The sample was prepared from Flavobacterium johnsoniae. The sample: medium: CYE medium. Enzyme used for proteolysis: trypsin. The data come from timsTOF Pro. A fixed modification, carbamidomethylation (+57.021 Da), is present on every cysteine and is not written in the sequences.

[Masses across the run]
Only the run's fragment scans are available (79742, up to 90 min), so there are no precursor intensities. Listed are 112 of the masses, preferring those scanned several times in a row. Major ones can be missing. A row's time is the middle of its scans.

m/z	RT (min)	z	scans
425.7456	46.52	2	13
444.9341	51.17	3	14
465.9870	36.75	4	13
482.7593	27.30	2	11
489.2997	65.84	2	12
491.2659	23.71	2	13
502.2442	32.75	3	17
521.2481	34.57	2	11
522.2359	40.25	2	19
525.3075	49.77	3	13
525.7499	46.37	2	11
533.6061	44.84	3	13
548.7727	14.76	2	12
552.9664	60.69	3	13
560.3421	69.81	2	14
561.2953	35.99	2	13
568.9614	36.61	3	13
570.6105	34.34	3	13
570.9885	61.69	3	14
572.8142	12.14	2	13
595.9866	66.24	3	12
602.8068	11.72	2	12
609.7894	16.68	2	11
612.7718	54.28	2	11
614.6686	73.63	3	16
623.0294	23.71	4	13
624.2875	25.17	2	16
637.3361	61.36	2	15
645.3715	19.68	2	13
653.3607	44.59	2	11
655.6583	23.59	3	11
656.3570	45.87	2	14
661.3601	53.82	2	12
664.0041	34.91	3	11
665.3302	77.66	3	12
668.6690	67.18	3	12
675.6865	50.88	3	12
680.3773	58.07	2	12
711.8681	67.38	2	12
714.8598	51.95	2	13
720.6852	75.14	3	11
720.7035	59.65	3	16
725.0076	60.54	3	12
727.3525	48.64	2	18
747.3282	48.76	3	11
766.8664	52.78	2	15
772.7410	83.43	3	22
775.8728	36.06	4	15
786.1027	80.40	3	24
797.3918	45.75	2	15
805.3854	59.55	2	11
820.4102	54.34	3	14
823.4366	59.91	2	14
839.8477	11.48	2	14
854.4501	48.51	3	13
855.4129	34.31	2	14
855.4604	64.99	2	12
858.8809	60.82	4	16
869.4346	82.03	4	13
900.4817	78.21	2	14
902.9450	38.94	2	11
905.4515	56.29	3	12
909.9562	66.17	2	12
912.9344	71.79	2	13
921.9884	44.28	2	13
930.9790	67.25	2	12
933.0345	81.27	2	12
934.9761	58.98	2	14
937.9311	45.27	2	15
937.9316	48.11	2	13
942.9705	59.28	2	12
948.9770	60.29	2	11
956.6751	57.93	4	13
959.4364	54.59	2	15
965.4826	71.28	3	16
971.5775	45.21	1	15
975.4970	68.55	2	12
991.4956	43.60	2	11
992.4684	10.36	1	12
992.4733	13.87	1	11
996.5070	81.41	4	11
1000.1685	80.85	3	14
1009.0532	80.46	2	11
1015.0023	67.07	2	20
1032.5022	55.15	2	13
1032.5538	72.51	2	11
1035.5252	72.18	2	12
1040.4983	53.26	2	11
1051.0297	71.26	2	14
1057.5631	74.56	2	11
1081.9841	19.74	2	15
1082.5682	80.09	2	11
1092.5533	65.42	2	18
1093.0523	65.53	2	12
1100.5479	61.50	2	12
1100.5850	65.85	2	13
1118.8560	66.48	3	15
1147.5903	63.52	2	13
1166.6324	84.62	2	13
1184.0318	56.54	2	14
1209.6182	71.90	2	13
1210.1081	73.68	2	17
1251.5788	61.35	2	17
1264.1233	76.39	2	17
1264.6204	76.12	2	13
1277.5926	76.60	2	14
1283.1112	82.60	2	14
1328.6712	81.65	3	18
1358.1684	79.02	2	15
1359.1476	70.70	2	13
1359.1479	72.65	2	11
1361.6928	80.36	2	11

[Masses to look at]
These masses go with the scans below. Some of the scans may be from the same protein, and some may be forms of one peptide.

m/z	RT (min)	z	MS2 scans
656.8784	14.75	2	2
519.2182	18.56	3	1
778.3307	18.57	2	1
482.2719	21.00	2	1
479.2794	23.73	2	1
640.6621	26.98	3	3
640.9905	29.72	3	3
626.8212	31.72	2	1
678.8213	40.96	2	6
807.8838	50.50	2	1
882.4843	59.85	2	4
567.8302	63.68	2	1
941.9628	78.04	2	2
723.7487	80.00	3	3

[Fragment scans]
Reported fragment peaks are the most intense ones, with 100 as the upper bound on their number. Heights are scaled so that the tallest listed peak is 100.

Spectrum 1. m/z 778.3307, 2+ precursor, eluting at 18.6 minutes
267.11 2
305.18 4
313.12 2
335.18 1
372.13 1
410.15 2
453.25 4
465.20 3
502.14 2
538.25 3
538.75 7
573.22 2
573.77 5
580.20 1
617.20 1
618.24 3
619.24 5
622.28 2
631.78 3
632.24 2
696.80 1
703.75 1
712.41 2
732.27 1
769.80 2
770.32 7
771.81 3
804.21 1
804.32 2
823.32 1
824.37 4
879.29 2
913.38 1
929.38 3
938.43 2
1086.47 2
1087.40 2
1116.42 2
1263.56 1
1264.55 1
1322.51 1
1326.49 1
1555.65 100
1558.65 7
Fragment matches: 305.18 y3 +ASK; 824.37 y7; 938.43 y8 +N; 538.25 y9(2+) +H; 573.77 y10(2+) +A; 696.80 y12(2+) +MD; 618.24 b5; 732.27 b6 +N; 1322.51 b11; 622.28 y11-H2O(2+); 1087.40 b9-NH3; 769.80 precursor-NH3(2+); 1555.65 precursor
First choice: YMDAHNENEFASK
Estimated confidence: very likely, 90%
From: Leucine--tRNA ligase (leuS, A5FMG2)

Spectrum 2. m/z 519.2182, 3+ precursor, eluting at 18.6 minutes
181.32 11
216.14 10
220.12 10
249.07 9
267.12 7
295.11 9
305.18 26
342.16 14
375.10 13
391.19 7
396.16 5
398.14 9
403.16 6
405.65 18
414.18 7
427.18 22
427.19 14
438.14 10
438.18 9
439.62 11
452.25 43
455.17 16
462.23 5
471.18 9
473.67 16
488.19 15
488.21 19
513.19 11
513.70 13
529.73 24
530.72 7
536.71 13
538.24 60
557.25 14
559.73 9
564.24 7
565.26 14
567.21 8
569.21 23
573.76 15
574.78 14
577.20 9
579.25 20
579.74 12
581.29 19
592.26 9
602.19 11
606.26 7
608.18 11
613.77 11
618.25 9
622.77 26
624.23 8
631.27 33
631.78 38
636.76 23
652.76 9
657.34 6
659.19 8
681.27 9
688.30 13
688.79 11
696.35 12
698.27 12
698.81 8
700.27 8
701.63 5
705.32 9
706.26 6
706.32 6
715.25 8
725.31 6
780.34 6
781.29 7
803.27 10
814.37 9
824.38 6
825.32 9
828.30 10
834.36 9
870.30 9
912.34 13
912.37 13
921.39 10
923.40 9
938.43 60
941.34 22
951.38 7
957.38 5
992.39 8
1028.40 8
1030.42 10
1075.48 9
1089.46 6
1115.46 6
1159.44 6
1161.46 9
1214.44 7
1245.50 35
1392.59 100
Same neutral mass as scan 1, in a different charge state and at about the same time. Shared peaks include scan 1's b5, y3, y7, y8, y9(2+) and y10(2+).
Fragment matches: 305.18 y3 +ASK; 452.25 y4 +F; 581.29 y5 +E; 824.38 y7 +EN; 938.43 y8 +N; 1075.48 y9 +H; 538.24 y9(2+); 573.76 y10(2+) +A; 631.27 y11(2+) +D; 1392.59 y12 +M; 295.11 b2 +YM; 618.25 b5 +DAH; 488.19 b8(2+) +NEN; 216.14 y2-H2O; 921.39 y8-NH3; 529.73 y9-NH3(2+); 565.26 y10-NH3(2+); 622.77 y11-NH3(2+); 715.25 b6-NH3; 652.76 b11-H2O(2+); 438.18 int. DAHN; 455.17 int. MDAH; 631.78 y11(2+) iso1
First choice: YMDAHNENEFASK
Estimated confidence: near certain, 99%
From: Leucine--tRNA ligase (leuS, A5FMG2)

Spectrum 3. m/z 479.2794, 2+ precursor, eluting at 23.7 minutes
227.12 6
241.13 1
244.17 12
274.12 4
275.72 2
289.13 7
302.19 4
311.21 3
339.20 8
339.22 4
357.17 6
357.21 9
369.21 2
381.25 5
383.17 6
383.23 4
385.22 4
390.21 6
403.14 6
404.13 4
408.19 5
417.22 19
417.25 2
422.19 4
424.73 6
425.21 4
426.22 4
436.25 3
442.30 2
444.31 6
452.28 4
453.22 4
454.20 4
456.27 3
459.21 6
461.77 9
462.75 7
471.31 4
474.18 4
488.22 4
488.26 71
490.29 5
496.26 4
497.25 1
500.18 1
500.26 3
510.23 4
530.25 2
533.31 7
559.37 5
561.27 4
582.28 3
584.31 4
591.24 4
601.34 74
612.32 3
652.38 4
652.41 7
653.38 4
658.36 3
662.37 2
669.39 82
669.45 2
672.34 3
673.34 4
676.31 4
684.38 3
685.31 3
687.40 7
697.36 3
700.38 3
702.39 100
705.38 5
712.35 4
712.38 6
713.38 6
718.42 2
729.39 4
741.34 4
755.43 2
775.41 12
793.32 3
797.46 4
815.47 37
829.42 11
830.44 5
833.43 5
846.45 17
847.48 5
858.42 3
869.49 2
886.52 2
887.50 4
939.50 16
Fragment matches: 417.22 y3 +QNR; 488.26 y4 +A; 601.34 y5 +I; 702.39 y6 +T; 815.47 y7 +L; 357.21 b4; 669.39 b7 +IAQ; 584.31 y5-NH3; 684.38 y6-H2O; 797.46 y7-H2O; 869.49 y8-NH3; 339.20 b4-H2O; 452.28 b5-H2O
First choice: AALTIAQNR
Estimated confidence: near certain, 99%
From: Leucine dehydrogenase (SAMN05444388_10660, A0A1M5PV76)

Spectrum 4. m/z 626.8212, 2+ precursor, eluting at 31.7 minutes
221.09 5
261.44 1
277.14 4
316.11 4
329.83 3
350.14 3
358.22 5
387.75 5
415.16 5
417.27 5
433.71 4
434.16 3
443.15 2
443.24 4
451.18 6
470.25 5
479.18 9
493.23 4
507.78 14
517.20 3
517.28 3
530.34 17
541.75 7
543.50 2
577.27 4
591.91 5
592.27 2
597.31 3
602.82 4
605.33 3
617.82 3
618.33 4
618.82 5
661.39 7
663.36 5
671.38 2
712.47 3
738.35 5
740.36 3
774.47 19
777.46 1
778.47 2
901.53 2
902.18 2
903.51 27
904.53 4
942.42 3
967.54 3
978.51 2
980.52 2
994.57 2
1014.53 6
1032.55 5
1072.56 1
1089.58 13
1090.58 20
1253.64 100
Fragment matches: 530.34 y4; 661.39 y5 +M; 774.47 y6 +L; 903.51 y7 +E; 1032.55 y8 +E; 1089.58 y9 +G; 221.09 b2 +YG; 350.14 b3 +E; 479.18 b4 +E; 1014.53 y8-H2O; 507.78 y8-H2O(2+); 451.18 a4; 617.82 precursor-H2O(2+); 316.11 int. GEE; 358.22 int. LMI
First choice: YGEELMINKR
Estimated confidence: near certain, 99%
From: Peptidoglycan glycosyltransferase (Fjoh_1455, A5FJX5)

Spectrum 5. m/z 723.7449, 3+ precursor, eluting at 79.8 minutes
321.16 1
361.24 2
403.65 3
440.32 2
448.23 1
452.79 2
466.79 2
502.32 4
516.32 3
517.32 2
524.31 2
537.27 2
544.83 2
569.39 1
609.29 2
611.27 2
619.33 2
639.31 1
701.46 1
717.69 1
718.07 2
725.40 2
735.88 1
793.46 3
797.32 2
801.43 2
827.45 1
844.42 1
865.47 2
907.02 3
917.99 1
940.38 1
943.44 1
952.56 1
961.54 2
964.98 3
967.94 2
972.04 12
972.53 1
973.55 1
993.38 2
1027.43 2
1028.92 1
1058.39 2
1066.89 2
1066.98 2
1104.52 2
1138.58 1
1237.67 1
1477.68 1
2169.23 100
Fragment matches: 361.24 y3 +LTK; 524.31 y4 +Y; 1138.58 y10; 1237.67 y11 +V; 619.33 y11(2+); 801.43 y15(2+); 865.47 y16(2+) +Q; 440.32 b4; 466.79 b9(2+); 516.32 b10(2+) +V; 544.83 b11(2+) +G; 961.54 b18(2+); 718.07 precursor-NH3(3+); 2169.23 precursor
First choice: KVLVQGIGHVGETLVDYLTK
Estimated confidence: very likely, 90%
From: Leucine dehydrogenase (SAMN05444388_10660, A0A1M5PV76)

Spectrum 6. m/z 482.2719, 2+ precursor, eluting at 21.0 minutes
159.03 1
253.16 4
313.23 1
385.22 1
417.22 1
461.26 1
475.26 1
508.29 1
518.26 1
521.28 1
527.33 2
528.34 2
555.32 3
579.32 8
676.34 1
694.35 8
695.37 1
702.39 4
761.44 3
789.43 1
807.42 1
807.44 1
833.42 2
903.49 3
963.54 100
Fragment matches: 508.29 y4; 579.32 y5 +A; 694.35 y6 +D; 385.22 b3 +LRD; 555.32 b5 +AV; 702.39 b6 +F; 789.43 b7 +S; 676.34 y6-H2O; 833.42 y7-NH3; 417.22 y7-NH3(2+); 253.16 b2-NH3; 527.33 a5; 963.54 precursor
First choice: LRDAVFSR
Estimated confidence: near certain, 99%
From: Leucine--tRNA ligase (leuS, A5FMG2)

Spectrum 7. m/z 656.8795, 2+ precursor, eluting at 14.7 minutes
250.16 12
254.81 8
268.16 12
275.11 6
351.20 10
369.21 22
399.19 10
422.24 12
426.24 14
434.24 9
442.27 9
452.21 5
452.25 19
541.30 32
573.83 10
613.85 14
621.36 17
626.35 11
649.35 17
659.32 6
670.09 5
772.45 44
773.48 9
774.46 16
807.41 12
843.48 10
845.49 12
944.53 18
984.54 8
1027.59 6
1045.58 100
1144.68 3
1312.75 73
Fragment matches: 772.45 y7; 843.48 y8 +A; 422.24 y8(2+); 944.53 y9 +T; 1045.58 y10 +T; 1144.68 y11 +V; 621.36 y12(2+) +P; 268.16 b3 +APV; 369.21 b4 +T; 541.30 b6 +TA; 1027.59 y10-H2O; 250.16 b3-H2O; 351.20 b4-H2O; 452.25 b5-H2O; 1312.75 precursor; 626.35 int. PATEVK
First choice: APVTTAPATEVKK
Estimated confidence: near certain, 99%
From: Peptidoglycan glycosyltransferase (Fjoh_1455, A5FJX5)

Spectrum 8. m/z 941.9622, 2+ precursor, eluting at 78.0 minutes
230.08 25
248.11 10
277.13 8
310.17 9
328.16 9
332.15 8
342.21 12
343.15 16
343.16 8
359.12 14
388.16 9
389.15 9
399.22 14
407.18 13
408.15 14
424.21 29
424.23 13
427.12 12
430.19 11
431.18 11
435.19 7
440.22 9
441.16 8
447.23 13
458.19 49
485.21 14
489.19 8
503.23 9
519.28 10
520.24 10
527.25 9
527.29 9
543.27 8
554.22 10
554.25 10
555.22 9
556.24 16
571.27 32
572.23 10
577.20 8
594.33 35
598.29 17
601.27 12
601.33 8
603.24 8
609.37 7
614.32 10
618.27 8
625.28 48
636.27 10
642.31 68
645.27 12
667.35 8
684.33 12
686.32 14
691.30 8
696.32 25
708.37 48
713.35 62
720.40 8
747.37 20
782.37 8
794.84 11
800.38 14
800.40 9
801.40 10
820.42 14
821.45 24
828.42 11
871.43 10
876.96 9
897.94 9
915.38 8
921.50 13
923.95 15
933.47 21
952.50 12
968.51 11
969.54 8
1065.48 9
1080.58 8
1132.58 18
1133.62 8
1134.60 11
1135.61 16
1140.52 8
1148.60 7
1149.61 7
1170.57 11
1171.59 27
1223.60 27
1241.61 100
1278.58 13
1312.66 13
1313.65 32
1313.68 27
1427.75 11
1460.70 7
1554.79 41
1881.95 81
Fragment matches: 310.17 y2 +YK; 424.21 y3 +N; 594.33 y5 +GL; 708.37 y6 +N; 821.45 y7 +L; 968.51 y8 +F; 1170.57 y10 +SD; 1241.61 y11 +A; 1312.66 y12 +A; 1554.79 y14 +EI; 230.08 b2 +DN; 458.19 b4 +VE; 571.27 b5 +I; 642.31 b6 +A; 713.35 b7 +A; 800.38 b8 +S; 1223.60 y11-H2O; 441.16 b4-NH3; 554.25 b5-NH3; 625.28 b6-NH3; 696.32 b7-NH3; 782.37 b8-H2O; 430.19 a4; 933.47 precursor-NH3(2+)
First choice: DNVEIAASDFLNGLNYK
Estimated confidence: near certain, 99%
From: Leucine--tRNA ligase (leuS, A5FMG2)

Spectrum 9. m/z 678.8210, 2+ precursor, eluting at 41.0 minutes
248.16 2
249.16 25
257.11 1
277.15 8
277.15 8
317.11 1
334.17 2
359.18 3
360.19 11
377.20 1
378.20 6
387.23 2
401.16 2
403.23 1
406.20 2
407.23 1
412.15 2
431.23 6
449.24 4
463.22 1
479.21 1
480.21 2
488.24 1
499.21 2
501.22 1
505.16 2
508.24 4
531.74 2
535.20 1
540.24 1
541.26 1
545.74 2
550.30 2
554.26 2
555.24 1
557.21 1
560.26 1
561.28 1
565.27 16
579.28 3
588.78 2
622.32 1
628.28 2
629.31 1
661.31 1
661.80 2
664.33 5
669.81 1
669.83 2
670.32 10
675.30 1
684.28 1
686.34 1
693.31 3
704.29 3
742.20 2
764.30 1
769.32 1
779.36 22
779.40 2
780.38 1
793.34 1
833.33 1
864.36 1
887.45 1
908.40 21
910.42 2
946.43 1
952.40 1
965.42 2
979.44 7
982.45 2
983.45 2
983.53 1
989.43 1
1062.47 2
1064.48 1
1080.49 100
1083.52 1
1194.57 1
Fragment matches: 248.16 y2 +TK; 377.20 y3 +E; 508.24 y4 +M; 565.27 y5 +G; 664.33 y6 +V; 779.36 y7 +D; 908.40 y8 +E; 979.44 y9 +A; 1080.49 y10 +T; 277.15 b2 +YI; 378.20 b3 +T; 449.24 b4 +A; 693.31 b6 +ED; 1062.47 y10-H2O; 531.74 y10-H2O(2+); 588.78 y11-NH3(2+); 360.19 b3-H2O; 431.23 b4-H2O; 675.30 b6-H2O; 249.16 a2; 669.81 precursor-H2O(2+); 670.32 precursor-NH3(2+); 401.16 int. EDVG
First choice: YITAEDVGMETK
Estimated confidence: near certain, 99%
From: Leucine dehydrogenase (SAMN05444388_10660, A0A1M5PV76)

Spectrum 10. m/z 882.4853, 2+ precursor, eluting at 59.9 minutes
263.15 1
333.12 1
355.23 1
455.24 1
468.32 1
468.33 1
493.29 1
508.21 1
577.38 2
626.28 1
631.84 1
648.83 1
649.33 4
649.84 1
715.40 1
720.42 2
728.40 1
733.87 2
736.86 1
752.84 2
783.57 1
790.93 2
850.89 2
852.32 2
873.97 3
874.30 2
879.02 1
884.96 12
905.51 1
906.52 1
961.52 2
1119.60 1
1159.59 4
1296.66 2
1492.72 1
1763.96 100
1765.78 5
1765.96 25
Fragment matches: 728.40 y8; 1159.59 y12; 1296.66 y13 +H; 648.83 y13(2+); 733.87 y15(2+) +GI; 355.23 b4; 468.32 b5 +I; 905.51 b9; 873.97 precursor-NH3(2+); 1763.96 precursor
First choice: AIIGIHNSVMGPALGGTR
Estimated confidence: very likely, 90%
From: Leucine dehydrogenase (SAMN05444388_10660, A0A1M5PV76)

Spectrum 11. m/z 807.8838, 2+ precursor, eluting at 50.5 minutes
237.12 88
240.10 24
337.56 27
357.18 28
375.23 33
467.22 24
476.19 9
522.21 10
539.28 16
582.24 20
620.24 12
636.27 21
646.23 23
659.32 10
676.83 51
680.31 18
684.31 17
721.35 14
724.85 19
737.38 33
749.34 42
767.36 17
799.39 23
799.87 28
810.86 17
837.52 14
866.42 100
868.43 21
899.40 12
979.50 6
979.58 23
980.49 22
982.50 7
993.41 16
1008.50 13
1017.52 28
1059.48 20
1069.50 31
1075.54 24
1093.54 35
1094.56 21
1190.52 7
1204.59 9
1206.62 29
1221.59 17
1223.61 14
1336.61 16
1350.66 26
Fragment matches: 737.38 y6; 866.42 y7 +E; 979.50 y8 +I; 1093.54 y9 +N; 1221.59 y10 +Q; 1350.66 y11 +E; 522.21 b4; 636.27 b5 +N; 749.34 b6 +I; 1075.54 y9-H2O; 1204.59 y10-NH3; 1059.48 b9-H2O; 1336.61 b11-NH3; 237.12 a2; 799.39 precursor-NH3(2+)
First choice: TYEQNIEAQYLDK
Estimated confidence: near certain, 99%
From: 2-amino-4-hydroxy-6-hydroxymethyldihydropteridine pyrophosphokinase (Fjoh_1719, A5FJ71)

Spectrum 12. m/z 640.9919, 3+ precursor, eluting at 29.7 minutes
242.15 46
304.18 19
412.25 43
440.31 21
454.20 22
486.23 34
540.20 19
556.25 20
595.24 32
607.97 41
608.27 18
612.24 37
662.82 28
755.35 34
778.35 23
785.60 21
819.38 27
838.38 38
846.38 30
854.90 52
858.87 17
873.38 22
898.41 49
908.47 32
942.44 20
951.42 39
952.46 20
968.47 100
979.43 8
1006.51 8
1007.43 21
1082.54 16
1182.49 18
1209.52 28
Fragment matches: 968.47 y9; 662.82 y12(2+) +N(deam)QL; 755.35 y14(2+) +AN; 819.38 y16(2+) +GA; 854.90 y17(2+) +A; 607.97 y18(3+) +I; 951.42 y9-NH3; 846.38 y17-NH3(2+); 242.15 int. IAG
First choice: VIAGAANN(deam)QLADENVHGAR
Estimated confidence: toss-up, 40%
Other possibilities: VIAGAANNQ(deam)LADENVHGAR [long shot, 20%]; VIAGAANNQLADEN(deam)VHGAR [long shot, 15%]
The peaks do not settle the modification site.
From: Leucine dehydrogenase (SAMN05444388_10660, A0A1M5PV76), if the peptide is right

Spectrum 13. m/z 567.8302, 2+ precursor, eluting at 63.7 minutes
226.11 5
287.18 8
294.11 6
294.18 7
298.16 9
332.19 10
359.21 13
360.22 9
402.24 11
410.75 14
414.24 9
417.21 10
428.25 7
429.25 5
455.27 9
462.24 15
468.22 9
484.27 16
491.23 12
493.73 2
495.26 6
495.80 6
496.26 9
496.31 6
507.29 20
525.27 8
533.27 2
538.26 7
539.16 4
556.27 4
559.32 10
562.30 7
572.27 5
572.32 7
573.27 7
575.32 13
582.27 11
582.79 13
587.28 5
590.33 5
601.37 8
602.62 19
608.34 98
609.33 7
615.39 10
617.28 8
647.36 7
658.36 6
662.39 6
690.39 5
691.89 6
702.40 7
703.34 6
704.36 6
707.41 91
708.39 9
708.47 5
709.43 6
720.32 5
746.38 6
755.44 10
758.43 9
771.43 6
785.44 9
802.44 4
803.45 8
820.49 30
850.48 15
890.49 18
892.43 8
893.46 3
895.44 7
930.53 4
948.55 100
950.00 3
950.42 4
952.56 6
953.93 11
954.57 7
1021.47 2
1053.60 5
Fragment matches: 360.22 y3 +NVK; 507.29 y4 +F; 608.34 y5 +T; 707.41 y6 +V; 820.49 y7 +L; 410.75 y7(2+); 948.55 y9 +GA; 428.25 b5; 590.33 y5-H2O; 690.39 y6-NH3; 402.24 y7-NH3(2+); 930.53 y9-H2O; 559.32 precursor-NH3(2+); 462.24 int. VTFN
First choice: SVGALVTFNVK
Estimated confidence: near certain, 99%
From: Leucine--tRNA ligase (leuS, A5FMG2)

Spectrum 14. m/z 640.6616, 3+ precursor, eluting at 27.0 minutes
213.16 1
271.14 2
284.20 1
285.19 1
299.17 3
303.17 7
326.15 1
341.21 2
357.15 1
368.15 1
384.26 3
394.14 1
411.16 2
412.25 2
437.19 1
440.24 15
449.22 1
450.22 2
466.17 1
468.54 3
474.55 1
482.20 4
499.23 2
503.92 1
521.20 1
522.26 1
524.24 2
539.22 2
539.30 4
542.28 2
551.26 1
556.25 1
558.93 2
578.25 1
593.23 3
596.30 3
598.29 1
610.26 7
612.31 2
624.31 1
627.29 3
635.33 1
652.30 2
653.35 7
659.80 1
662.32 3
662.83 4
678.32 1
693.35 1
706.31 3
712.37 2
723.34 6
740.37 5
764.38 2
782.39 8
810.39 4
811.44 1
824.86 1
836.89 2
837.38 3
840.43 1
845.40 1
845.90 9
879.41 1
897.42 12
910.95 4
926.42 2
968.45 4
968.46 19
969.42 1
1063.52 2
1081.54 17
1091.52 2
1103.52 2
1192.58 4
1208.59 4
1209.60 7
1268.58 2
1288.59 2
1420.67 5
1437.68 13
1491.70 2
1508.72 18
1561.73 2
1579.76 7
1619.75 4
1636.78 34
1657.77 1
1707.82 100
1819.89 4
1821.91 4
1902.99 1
Fragment matches: 303.17 y3 +GAR; 440.24 y4 +H; 539.30 y5 +V; 653.35 y6 +N; 782.39 y7 +E; 897.42 y8 +D; 449.22 y8(2+); 968.46 y9 +A; 1081.54 y10 +L; 1209.60 y11 +Q; 662.32 y12(2+) +N; 1437.68 y13 +N; 1508.72 y14 +A; 1579.76 y15 +A; 1636.78 y16 +G; 1707.82 y17 +A; 910.95 y18(2+) +I; 213.16 b2 +VI; 284.20 b3 +A; 341.21 b4 +G; 412.25 b5 +A; 764.38 y7-H2O; 879.41 y8-H2O; 1192.58 y11-NH3; 596.30 y11-H2O(2+); 1420.67 y13-NH3; 1491.70 y14-NH3; 1561.73 y15-H2O; 1619.75 y16-NH3; 845.40 y17-H2O(2+); 845.90 y17-NH3(2+); 384.26 a5; 271.14 int. AGAA; 357.15 int. NNQ; 662.83 y12(2+) iso1
First choice: VIAGAANNQLADENVHGAR
Estimated confidence: near certain, 99%
From: Leucine dehydrogenase (SAMN05444388_10660, A0A1M5PV76)

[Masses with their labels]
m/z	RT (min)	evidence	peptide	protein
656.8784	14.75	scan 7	APVTTAPATEVKK	Peptidoglycan glycosyltransferase (A5FJX5)
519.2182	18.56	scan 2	YMDAHNENEFASK	leuS
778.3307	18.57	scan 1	YMDAHNENEFASK	leuS
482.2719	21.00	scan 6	LRDAVFSR	leuS
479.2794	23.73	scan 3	AALTIAQNR	Leucine dehydrogenase (A0A1M5PV76)
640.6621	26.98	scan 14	VIAGAANNQLADENVHGAR	Leucine dehydrogenase (A0A1M5PV76)
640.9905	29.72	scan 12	VIAGAANN(deam)QLADENVHGAR (only a guess)	Leucine dehydrogenase (A0A1M5PV76), if the peptide is right
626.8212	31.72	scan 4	YGEELMINKR	Peptidoglycan glycosyltransferase (A5FJX5)
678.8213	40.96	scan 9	YITAEDVGMETK	Leucine dehydrogenase (A0A1M5PV76)
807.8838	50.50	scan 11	TYEQNIEAQYLDK	2-amino-4-hydroxy-6-hydroxymethyldihydropteridine pyrophosphokinase (A5FJ71)
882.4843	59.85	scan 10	AIIGIHNSVMGPALGGTR	Leucine dehydrogenase (A0A1M5PV76)
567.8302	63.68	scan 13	SVGALVTFNVK	leuS
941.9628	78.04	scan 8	DNVEIAASDFLNGLNYK	leuS
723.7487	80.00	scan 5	KVLVQGIGHVGETLVDYLTK	Leucine dehydrogenase (A0A1M5PV76)

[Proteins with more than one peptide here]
- Scans 1, 2, 6, 8 and 13: 4 peptides of Leucine--tRNA ligase (leuS, A5FMG2). These scans cover residues 294-304, 448-464, 488-495 and 587-599 of its 954 residues.
- Scans 3, 5, 9, 10 and 14: 5 peptides of Leucine dehydrogenase (SAMN05444388_10660, A0A1M5PV76). These scans cover residues 66-83, 149-160, 214-233, 294-312 and 374-382 of its 393 residues. Scan 12 may belong here too.
- Scans 4 and 7: 2 peptides of Peptidoglycan glycosyltransferase (Fjoh_1455, A5FJX5). These scans cover residues 238-247 and 636-648 of its 657 residues.